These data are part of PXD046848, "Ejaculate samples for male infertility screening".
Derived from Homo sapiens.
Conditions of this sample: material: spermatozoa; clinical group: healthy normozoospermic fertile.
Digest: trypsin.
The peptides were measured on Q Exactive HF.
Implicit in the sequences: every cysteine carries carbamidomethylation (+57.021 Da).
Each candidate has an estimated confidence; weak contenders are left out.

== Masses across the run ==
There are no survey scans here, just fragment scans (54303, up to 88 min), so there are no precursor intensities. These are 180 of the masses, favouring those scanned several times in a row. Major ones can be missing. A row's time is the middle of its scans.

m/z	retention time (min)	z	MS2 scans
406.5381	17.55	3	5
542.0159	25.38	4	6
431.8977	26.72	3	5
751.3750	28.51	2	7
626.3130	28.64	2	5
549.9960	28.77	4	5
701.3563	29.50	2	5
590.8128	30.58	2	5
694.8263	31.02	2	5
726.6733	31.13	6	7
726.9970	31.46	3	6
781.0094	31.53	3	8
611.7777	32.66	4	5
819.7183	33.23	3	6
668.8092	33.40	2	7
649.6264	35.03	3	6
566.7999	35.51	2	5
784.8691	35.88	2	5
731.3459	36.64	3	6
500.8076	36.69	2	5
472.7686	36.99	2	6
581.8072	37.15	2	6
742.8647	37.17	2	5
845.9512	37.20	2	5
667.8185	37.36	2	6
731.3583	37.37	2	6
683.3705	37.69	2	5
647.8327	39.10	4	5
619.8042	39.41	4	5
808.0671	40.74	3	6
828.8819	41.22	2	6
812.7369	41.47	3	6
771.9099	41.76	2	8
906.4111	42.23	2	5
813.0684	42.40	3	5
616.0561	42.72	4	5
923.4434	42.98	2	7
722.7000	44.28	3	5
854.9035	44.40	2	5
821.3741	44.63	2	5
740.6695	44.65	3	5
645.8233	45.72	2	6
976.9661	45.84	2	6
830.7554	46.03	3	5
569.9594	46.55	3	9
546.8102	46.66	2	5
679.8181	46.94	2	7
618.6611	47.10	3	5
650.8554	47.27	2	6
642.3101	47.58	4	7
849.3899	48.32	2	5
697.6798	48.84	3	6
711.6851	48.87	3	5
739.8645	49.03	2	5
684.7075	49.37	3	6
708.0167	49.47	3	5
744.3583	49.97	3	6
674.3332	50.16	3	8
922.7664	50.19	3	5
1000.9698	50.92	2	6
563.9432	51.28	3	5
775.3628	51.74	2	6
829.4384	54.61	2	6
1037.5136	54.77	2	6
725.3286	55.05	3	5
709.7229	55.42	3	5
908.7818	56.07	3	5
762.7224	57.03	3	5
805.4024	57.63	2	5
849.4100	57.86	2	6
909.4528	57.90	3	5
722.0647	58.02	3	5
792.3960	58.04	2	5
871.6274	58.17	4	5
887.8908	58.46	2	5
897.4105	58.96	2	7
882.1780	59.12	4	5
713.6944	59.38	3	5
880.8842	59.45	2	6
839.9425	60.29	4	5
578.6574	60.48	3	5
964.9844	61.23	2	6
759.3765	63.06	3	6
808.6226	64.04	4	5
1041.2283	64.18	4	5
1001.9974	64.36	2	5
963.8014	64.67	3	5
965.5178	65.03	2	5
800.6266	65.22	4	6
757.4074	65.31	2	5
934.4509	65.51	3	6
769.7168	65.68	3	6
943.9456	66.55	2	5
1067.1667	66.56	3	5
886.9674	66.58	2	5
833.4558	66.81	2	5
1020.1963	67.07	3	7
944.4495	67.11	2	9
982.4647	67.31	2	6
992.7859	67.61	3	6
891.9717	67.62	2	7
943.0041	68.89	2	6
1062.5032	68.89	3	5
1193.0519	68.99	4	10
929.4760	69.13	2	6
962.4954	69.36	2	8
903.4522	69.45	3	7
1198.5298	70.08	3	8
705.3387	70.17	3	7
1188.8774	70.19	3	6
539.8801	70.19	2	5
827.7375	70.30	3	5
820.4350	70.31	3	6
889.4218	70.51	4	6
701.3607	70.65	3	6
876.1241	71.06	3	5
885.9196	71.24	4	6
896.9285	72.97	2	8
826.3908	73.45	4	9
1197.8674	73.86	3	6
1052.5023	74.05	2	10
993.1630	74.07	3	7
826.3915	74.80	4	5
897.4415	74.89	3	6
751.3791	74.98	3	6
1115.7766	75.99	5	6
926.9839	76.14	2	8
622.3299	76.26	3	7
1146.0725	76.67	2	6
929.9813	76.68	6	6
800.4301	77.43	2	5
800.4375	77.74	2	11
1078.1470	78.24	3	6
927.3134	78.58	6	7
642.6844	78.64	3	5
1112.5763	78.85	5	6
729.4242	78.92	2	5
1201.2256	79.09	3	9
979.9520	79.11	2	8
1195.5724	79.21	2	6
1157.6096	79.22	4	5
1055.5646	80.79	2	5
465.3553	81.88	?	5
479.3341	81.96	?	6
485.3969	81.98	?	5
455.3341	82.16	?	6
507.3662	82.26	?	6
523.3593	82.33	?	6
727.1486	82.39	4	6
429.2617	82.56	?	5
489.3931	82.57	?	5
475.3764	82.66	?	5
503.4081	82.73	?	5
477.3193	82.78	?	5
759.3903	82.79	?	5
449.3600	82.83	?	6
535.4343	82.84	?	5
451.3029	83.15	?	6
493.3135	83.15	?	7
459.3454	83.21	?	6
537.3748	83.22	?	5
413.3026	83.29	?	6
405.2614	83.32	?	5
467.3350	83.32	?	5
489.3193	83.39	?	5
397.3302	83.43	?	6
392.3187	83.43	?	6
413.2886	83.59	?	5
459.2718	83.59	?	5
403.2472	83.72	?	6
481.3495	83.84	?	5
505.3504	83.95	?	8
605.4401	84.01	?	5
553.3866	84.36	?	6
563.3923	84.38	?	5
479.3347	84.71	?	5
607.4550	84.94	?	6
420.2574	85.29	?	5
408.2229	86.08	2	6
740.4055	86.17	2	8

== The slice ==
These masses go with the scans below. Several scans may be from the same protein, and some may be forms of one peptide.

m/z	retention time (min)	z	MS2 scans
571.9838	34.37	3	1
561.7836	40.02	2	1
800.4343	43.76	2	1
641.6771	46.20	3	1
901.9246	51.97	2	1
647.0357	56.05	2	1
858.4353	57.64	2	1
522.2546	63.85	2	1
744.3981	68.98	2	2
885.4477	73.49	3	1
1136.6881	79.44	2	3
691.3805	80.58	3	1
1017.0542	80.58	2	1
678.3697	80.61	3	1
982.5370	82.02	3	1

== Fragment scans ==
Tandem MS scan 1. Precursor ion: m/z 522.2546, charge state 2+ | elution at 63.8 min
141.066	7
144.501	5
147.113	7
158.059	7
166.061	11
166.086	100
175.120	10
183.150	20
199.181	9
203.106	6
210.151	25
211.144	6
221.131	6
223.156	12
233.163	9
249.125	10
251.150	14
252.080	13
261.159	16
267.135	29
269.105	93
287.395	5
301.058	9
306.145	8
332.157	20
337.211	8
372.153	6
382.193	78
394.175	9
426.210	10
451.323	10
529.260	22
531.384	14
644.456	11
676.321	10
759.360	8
Proposed peptide: MHIFFTTF
Reliability: 99%
From: Fibulin-2 (FBLN2, P98095)
Labelled peaks: 166.086 is y1, 269.105 is b2, 382.193 is b3, 267.135 is y2, 529.260 is b4, 261.159 is internal IF, 251.150 is internal HI, 223.156 is internal HI-CO, 249.125 is y2-H2O, 676.321 is b5, 233.163 is internal IF-CO, 759.360 is b6-H2O

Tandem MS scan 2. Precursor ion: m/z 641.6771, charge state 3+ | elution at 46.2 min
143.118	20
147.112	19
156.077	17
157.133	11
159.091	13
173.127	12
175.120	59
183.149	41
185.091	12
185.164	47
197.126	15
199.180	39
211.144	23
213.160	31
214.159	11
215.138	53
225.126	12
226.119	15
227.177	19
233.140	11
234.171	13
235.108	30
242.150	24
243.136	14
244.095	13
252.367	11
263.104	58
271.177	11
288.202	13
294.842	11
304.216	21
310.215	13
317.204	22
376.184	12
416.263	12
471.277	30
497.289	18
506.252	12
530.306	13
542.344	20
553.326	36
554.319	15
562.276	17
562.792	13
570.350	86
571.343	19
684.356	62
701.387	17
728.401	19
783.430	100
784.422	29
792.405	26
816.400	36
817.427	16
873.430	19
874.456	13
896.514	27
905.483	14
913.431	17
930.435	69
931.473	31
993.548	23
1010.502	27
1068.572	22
Proposed peptide: TKSPGVMDNPLVMHQLR
Reliability: 90%
From: Myosin-7 (MYH7, P12883)
Labelled peaks: 783.430 is y6, 930.435 is b9, 684.356 is y5, 175.120 is y1, 816.400 is b8, 553.326 is y4, 896.514 is y7, 993.548 is y8, 497.289 is y8++, 562.276 is b11-NH3++, 554.319 is y9++, 288.202 is y2, 310.215 is internal PLV, 159.091 is b3++, 416.263 is y3, 271.177 is y2-NH3

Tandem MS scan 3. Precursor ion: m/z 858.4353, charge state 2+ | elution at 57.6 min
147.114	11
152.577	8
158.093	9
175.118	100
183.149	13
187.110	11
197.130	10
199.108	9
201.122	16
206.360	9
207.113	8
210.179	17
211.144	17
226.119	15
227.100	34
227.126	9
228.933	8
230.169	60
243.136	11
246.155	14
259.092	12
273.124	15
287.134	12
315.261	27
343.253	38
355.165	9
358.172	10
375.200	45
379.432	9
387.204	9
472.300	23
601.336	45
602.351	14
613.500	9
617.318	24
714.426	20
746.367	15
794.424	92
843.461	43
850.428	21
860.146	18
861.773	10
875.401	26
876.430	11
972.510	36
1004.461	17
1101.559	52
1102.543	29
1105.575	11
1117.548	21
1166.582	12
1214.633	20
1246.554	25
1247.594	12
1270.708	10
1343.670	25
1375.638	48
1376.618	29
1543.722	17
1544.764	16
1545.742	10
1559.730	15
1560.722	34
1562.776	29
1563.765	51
Proposed peptide: ARIEELEEEIEAER
Reliability: 45%
Alternatives: ARIEELEEELEAER (confidence 45%)
The I/L forms fit the peaks equally well.
From: Myosin-7 (MYH7, P12883) (or a close relative)
Labelled peaks (best match): 175.118 is y1, 1375.638 is y11, 375.200 is y3, 875.401 is y7, 617.318 is y5, 1117.548 is y9, 1004.461 is y8, 746.367 is y6, 287.134 is y2-NH3, 358.172 is y3-NH3, 158.093 is y1-NH3

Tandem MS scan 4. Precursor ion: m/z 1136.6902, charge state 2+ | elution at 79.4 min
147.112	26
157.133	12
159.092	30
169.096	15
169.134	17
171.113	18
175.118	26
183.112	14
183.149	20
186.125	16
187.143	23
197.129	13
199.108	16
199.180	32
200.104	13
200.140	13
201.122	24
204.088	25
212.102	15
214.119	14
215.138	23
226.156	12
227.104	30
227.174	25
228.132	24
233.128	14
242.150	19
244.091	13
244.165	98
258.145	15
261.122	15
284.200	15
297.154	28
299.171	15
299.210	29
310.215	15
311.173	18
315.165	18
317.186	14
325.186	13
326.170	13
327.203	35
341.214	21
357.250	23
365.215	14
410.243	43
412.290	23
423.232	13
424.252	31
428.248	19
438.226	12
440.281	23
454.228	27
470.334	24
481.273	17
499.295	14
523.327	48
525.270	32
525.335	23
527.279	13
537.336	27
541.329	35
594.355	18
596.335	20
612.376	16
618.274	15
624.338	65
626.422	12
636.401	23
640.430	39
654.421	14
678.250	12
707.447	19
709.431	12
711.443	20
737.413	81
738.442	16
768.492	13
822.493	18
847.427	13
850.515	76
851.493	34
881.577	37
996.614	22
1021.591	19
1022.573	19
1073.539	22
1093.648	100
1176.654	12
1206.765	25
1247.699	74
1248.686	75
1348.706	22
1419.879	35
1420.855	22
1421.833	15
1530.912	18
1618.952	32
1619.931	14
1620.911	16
Proposed peptide: LLGGVTIAQGGVLPN[Deamidated]IQAVLLPK
Reliability: 99%
From: Histone H2A type 1-A (H2AC1, Q96QV6) (or a close relative)
Labelled peaks: 1093.648 is y10, 244.165 is y2, 523.327 is b6-H2O, 640.430 is y6, 881.577 is y8, 541.329 is b6, 327.203 is internal LGGV, 1419.879 is y14, 199.180 is a2, 1618.952 is y16, 454.228 is internal PN[Deamidated]IQ, 147.112 is y1, 227.174 is b2, 1206.765 is y11, 228.132 is internal LGG, 470.334 is y4, 412.290 is a5, 636.401 is b7-H2O, 357.250 is y3, 440.281 is b5, 996.614 is y9, 341.214 is b4, 707.447 is b8-H2O, 315.165 is internal GGVT, 1530.912 is y15-NH3, 258.145 is internal GVT, 299.171 is internal QAV, 284.200 is b3, 654.421 is b7, 214.119 is internal GGV, 326.170 is internal LPN[Deamidated], 768.492 is y7, 226.156 is y2-H2O, 626.422 is a7

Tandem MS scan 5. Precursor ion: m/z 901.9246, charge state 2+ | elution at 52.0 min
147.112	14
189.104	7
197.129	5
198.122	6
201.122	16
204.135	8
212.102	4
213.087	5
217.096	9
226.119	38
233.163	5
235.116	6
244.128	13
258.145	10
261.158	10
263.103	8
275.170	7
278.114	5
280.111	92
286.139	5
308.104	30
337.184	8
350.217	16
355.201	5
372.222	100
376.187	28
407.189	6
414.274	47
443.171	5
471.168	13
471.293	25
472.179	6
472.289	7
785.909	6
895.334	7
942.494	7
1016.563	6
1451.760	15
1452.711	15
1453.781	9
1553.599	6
Proposed peptide: CFYNSDGDFLIVPQK
Reliability: 99%
From: Homogentisate 1,2-dioxygenase (HGD, Q93099)
Labelled peaks: 372.222 is y3, 280.111 is a2, 226.119 is internal PQ, 308.104 is b2, 376.187 is internal DFL, 471.293 is y4, 147.112 is y1, 471.168 is b3, 261.158 is internal FL, 258.145 is y2-NH3, 263.103 is internal DF, 275.170 is y2, 198.122 is internal PQ-CO, 197.129 is internal VP, 233.163 is internal FL-CO, 278.114 is internal YN, 443.171 is a3

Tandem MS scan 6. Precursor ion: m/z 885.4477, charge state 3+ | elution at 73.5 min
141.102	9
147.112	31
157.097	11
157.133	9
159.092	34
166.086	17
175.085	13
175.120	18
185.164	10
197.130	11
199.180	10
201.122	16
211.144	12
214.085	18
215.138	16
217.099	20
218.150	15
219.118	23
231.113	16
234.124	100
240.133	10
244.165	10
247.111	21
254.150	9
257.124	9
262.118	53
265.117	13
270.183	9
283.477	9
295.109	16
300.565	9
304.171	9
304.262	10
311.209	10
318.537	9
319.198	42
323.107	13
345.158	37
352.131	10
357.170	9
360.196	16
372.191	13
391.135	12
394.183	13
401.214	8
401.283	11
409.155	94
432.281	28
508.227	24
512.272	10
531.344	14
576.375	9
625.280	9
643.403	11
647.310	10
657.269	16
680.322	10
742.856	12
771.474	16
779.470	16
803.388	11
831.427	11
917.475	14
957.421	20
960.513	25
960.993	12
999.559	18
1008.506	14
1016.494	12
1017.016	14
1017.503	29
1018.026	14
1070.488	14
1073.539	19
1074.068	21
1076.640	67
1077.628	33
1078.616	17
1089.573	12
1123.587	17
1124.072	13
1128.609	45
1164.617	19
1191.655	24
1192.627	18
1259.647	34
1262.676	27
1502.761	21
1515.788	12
Proposed peptide: NFM[Oxidation]VIN[Deamidated]SVAFDHADPSIFTVLTAK
Reliability: 85%
Alternatives: NFM[Oxidation]VINSVAFDHADPSIFTVLTAK at M+1 (confidence 10%)
The extra dalton could be deamidation or an isotope peak.
From: Homogentisate 1,2-dioxygenase (HGD, Q93099)
Labelled peaks (best match): 234.124 is a2, 409.155 is b3, 1076.640 is y10, 262.118 is b2, 319.198 is y3, 345.158 is b3-CH4SO, 147.112 is y1, 1017.503 is y19++, 432.281 is y4, 1262.676 is y12, 1191.655 is y11, 508.227 is b4, 1074.068 is y20++, 1123.587 is y21++, 779.470 is y7, 201.122 is y2-NH3, 360.196 is internal M[Oxidation]VI, 218.150 is y2, 531.344 is y5, 1008.506 is y19-H2O++, 831.427 is y15++

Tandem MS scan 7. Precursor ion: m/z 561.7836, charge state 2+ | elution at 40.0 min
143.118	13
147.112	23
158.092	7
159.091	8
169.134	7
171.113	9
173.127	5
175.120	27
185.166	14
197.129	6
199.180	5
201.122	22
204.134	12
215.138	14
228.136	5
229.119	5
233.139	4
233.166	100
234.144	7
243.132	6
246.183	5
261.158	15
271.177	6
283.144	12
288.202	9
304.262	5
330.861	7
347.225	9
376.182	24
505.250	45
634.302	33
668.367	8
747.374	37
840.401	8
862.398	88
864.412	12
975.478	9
Proposed peptide: FIDLEGCIR
Reliability: 99%
From: Retinaldehyde dehydrogenase 3 (ALDH1A3, P47895)
Labelled peaks: 233.166 is a2, 862.398 is y7, 505.250 is y4, 747.374 is y6, 634.302 is y5, 175.120 is y1, 376.182 is b3, 261.158 is b2, 215.138 is internal LE-CO, 288.202 is y2, 975.478 is y8, 158.092 is y1-NH3, 243.132 is internal LE, 271.177 is y2-NH3

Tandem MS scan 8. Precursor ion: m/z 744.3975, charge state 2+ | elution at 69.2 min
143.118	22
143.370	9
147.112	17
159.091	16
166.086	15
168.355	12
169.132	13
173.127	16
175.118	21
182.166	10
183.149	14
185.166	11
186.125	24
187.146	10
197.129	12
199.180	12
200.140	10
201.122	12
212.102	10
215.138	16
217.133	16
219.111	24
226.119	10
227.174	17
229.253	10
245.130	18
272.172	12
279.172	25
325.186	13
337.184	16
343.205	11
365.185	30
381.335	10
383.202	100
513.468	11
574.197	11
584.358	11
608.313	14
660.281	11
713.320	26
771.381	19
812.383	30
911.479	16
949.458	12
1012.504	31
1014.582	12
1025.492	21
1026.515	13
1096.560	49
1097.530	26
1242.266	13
Proposed peptide: FAEVEHVVNAILF
Reliability: 99%
From: L-xylulose reductase (DCXR, Q7Z4W1)
Labelled peaks: 1096.560 is b10, 812.383 is b7, 713.320 is b6, 279.172 is y2, 219.111 is b2, 1025.492 is b9, 911.479 is b8, 166.086 is y1

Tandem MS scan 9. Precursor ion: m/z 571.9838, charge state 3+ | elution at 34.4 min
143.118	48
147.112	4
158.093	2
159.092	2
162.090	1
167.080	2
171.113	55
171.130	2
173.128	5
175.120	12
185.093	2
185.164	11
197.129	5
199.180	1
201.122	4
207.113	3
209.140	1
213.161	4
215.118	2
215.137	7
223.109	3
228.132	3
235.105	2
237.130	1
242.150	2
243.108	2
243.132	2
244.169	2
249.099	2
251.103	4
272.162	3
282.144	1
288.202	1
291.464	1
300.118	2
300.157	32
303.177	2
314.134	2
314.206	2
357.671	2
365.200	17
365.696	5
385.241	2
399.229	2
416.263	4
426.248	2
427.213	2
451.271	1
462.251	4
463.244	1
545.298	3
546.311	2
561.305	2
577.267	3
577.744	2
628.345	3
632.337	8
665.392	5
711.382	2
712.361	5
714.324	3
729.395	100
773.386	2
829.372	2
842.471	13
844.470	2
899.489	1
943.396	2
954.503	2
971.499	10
Proposed peptide: LGGHPGPLGAEPPVFLR
Reliability: 30%
Alternatives: TKSLEPIDALTEQLR (confidence 5%)
More than one sequence is compatible with the scan.
From: Isoform 3 of Rab-like protein 6 (RABL6, Q3YEC7-3), if the peptide is right
Labelled peaks (best match): 729.395 is b8, 171.113 is b2, 143.118 is a2, 365.200 is b4, 175.120 is y1, 197.129 is internal PV, 462.251 is b5, 228.132 is b3, 711.382 is b8-H2O, 158.093 is y1-NH3, 242.150 is internal LGA, 288.202 is y2
Probable second peptide in the scan: GLELPSEIQR (2+, m/z 571.31): 300.157 is b3, 303.177 is y2, 416.263 is y3, 632.337 is y5, 842.471 is y7

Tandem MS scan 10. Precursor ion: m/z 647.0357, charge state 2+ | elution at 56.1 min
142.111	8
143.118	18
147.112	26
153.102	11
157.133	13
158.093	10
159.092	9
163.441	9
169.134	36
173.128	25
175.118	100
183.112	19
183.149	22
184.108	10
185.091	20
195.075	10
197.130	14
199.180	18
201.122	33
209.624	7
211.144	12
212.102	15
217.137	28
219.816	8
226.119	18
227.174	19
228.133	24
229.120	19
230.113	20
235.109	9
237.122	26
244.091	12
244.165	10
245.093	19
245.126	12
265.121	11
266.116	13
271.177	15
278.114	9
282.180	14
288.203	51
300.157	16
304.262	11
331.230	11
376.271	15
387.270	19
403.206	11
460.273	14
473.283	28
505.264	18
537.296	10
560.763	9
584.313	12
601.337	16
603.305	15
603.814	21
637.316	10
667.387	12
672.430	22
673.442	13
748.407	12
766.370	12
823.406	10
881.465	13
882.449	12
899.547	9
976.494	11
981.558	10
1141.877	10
Proposed peptide: no reliable match

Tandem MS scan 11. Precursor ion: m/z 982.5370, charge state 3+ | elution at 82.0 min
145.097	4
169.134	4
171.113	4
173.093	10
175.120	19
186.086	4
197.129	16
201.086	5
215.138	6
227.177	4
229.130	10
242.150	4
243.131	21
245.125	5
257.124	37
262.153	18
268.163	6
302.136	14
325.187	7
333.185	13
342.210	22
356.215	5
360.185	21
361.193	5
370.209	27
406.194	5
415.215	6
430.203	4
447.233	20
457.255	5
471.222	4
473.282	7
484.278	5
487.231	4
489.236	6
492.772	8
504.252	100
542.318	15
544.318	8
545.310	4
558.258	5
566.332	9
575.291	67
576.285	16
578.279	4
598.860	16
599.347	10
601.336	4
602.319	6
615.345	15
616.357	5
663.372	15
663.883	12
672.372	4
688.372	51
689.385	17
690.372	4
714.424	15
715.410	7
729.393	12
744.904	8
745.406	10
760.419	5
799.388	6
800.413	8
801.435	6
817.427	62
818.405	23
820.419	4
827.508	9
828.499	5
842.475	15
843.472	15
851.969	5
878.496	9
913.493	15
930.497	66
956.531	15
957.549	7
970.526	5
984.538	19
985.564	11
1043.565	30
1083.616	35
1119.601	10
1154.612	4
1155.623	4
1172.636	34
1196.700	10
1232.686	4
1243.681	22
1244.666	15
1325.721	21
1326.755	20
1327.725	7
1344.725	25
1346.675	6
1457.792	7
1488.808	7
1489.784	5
Proposed peptide: IGAGAPVYLAAVLEYLTAEILELAGNASR
Reliability: 99%
From: Histone H2A type 1-A (H2AC1, Q96QV6)
Labelled peaks: 504.252 is y5, 575.291 is y6, 930.497 is y9, 817.427 is y8, 688.372 is y7, 257.124 is internal GAGA, 1083.616 is b12, 1172.636 is y11, 1043.565 is y10, 370.209 is b5, 1344.725 is y13, 1243.681 is y12, 1325.721 is b14, 447.233 is y4, 984.538 is b11, 175.120 is y1, 262.153 is y2, 197.129 is internal PV, 843.472 is b9 13C, 842.475 is b9, 302.136 is internal TAE, 333.185 is y3, 729.393 is b8, 173.093 is internal TA, 1196.700 is b13, 566.332 is b7, 1488.808 is b15, 325.187 is internal GAPV, 1457.792 is y14, 268.163 is internal APV, 215.138 is internal LT, 415.215 is internal LTAE, 201.086 is internal AE, 558.258 is y6-NH3, 356.215 is internal EIL, 245.125 is y2-NH3, 487.231 is y5-NH3, 169.134 is internal PV-CO, 1155.623 is y11-NH3, 171.113 is b2, 145.097 is internal TA-CO, 242.150 is b3, 227.177 is internal IL, 430.203 is y4-NH3, 186.086 is internal NA, 1154.612 is y11-H2O

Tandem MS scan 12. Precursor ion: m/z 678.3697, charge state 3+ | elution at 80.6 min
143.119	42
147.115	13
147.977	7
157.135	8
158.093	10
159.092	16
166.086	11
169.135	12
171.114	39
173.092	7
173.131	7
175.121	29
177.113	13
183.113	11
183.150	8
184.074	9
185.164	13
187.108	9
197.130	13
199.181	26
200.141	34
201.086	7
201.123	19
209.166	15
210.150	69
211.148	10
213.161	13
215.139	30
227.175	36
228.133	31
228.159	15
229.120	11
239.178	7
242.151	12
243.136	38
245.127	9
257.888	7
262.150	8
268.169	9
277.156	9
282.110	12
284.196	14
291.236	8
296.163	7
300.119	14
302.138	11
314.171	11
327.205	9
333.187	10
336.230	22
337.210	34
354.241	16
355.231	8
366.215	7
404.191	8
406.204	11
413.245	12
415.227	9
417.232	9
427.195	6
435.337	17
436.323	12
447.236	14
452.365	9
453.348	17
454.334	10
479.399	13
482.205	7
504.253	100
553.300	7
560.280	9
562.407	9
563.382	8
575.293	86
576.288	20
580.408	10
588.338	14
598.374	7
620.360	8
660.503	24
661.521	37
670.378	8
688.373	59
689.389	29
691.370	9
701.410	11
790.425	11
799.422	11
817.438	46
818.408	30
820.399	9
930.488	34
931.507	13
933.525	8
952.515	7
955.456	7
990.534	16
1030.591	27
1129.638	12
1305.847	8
Compared with scan 11, this peptide measures about 912.50 Da lighter. Recurring here: scan 11's y1, y2, y3, y4, y5, y6, y7 and y9. Moved by the same mass: scan 11's b12 to 171.114 (b2 here), b13 to 284.196 (b3 here).
Proposed peptide: AVLEYLTAEILELAGNASR
Reliability: 99%
From: Histone H2A type 1-A (H2AC1, Q96QV6)
Labelled peaks: 504.253 is y5, 575.293 is y6, 688.373 is y7, 143.119 is a2, 171.114 is b2, 930.488 is y9, 689.389 is b6, 175.121 is y1, 990.534 is b9, 447.236 is y4, 284.196 is b3, 242.151 is internal LAG, 413.245 is b4, 314.171 is internal AEI, 790.425 is b7, 302.138 is internal TAE, 799.422 is y8-H2O, 333.187 is y3, 158.093 is y1-NH3, 245.127 is y2-NH3, 262.150 is y2, 296.163 is internal AEI-H2O

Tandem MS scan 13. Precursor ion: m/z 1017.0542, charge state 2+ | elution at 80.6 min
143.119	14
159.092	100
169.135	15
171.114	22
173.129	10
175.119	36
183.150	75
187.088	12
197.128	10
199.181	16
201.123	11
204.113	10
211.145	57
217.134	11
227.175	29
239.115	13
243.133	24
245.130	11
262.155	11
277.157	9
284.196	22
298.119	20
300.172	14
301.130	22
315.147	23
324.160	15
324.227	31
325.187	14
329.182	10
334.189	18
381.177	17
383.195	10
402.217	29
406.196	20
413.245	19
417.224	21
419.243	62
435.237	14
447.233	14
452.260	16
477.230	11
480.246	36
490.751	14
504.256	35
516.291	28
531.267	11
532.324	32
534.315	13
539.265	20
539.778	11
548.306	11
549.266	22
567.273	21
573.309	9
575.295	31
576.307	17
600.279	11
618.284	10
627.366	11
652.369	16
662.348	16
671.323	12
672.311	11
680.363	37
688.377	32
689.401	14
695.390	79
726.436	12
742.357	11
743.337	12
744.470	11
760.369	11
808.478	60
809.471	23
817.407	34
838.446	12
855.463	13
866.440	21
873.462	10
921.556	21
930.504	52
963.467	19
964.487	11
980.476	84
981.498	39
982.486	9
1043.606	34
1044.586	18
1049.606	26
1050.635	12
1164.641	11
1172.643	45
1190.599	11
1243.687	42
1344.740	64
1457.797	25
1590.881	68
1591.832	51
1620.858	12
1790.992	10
The same neutral mass as scan 12, at another charge and at about the same time. Recurring here: that scan's b6, y1, y2, y4, y5, y6, y7 and y9.
Proposed peptide: AVLEYLTAEILELAGNASR
Reliability: 99%
From: Histone H2A type 1-A (H2AC1, Q96QV6)
Labelled peaks: 1344.740 is y13, 930.504 is y9, 1172.643 is y11, 1243.687 is y12, 175.119 is y1, 504.256 is y5, 817.407 is y8, 1043.606 is y10, 688.377 is y7, 575.295 is y6, 1457.797 is y14, 171.114 is b2, 284.196 is b3, 866.440 is y16-H2O++, 413.245 is b4, 576.307 is b5, 143.119 is a2, 447.233 is y4, 689.401 is b6, 1620.858 is y15, 262.155 is y2, 245.130 is y2-NH3

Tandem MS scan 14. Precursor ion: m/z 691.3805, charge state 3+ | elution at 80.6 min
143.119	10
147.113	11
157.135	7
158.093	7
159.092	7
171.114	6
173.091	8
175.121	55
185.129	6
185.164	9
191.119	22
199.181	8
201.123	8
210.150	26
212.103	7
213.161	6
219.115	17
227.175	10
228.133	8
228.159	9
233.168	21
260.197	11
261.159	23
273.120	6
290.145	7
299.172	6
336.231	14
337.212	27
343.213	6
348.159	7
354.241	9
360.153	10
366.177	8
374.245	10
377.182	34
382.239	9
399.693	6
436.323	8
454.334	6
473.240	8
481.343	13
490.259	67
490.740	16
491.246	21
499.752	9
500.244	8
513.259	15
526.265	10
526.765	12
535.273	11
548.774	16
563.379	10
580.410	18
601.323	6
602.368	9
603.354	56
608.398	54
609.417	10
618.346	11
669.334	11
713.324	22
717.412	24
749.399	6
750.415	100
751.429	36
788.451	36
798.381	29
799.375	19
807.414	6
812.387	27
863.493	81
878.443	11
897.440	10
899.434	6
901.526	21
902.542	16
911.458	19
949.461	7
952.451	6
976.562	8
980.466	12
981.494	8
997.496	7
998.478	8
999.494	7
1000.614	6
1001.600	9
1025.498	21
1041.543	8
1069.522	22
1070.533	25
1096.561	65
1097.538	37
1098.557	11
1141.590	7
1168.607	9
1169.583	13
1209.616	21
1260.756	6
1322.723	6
Against scan 8, the neutral mass is about 584.34 Da heavier. Shared peaks include that scan's b2, b6, b7, b8, b9 and b10. Moved by the same mass: that scan's y1 to 750.415 (y6 here), y2 to 863.493 (y7 here).
Proposed peptide: FAEVEHVVNAILFLLSDR
Reliability: 99%
From: L-xylulose reductase (DCXR, Q7Z4W1)
Labelled peaks: 750.415 is y6, 863.493 is y7, 490.259 is y4, 1096.561 is b10, 603.354 is y5, 175.121 is y1, 377.182 is y3, 812.387 is b7, 261.159 is internal LF, 191.119 is a2, 713.324 is b6, 1209.616 is b11, 1025.498 is b9, 911.458 is b8, 219.115 is b2, 548.774 is b10++, 513.259 is b9++, 227.175 is internal IL, 360.153 is y3-NH3, 374.245 is internal ILF, 199.181 is internal IL-CO, 366.177 is internal VEH, 201.123 is internal LS, 473.240 is y4-NH3, 348.159 is b3, 158.093 is y1-NH3, 290.145 is y2, 157.135 is internal AI-CO, 299.172 is internal NAI, 1260.756 is y11, 1322.723 is b12, 273.120 is y2-NH3, 185.129 is internal AI

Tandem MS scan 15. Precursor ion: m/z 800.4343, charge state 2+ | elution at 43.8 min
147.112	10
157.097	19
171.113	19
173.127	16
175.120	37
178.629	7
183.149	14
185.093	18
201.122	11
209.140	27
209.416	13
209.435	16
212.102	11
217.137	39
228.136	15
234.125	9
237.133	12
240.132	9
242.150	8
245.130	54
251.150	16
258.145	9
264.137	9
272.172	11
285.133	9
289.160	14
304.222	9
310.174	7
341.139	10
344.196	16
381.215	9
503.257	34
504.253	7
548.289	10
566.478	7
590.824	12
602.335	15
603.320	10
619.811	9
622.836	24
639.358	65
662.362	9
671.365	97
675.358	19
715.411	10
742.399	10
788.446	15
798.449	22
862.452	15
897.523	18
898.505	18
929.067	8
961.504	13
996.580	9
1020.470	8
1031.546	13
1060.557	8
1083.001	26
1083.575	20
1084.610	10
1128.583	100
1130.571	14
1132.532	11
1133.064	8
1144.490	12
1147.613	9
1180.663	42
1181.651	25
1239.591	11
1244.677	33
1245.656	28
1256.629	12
Proposed peptide: no reliable match

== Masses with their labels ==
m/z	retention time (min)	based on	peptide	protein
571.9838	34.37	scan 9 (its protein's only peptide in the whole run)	LGGHPGPLGAEPPVFLR (only a guess)	RABL6, if the peptide is right (rests on one peptide)
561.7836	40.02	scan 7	FIDLEGCIR	ALDH1A3
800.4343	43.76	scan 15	not assigned	-
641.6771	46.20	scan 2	TKSPGVMDNPLVMHQLR	MYH7
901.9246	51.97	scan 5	CFYNSDGDFLIVPQK	HGD
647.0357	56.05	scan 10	not assigned	-
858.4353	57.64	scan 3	ARIEELEEEIEAER (I or L uncertain)	MYH7 (or a close relative)
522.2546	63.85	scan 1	MHIFFTTF	FBLN2
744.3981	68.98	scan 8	FAEVEHVVNAILF	DCXR
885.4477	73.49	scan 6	NFM[Oxidation]VIN[Deamidated]SVAFDHADPSIFTVLTAK	HGD
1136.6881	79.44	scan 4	LLGGVTIAQGGVLPN[Deamidated]IQAVLLPK	H2AC1 (or a close relative)
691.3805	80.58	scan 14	FAEVEHVVNAILFLLSDR	DCXR
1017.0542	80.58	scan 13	AVLEYLTAEILELAGNASR	H2AC1
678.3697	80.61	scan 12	AVLEYLTAEILELAGNASR	H2AC1
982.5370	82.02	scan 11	IGAGAPVYLAAVLEYLTAEILELAGNASR	H2AC1

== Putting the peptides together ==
- Scans 2 and 3: 2 peptides of Myosin-7 (MYH7, P12883). These scans cover residues 678-694 and 1113-1126 of its 1935 residues. 1 of the peptides could also come from a close relative.
- Scans 4, 11, 12 and 13: 3 peptides of Histone H2A type 1-A (H2AC1, Q96QV6). These scans cover residues 44-72 and 97-119 of its 131 residues. 1 of the peptides could also come from a close relative.
- Scans 5 and 6: 2 peptides of Homogentisate 1,2-dioxygenase (HGD, Q93099). These scans cover residues 146-160 and 281-304 of its 445 residues.
- Scans 8 and 14: 2 peptides of L-xylulose reductase (DCXR, Q7Z4W1). These scans cover residues 209-226 of its 244 residues.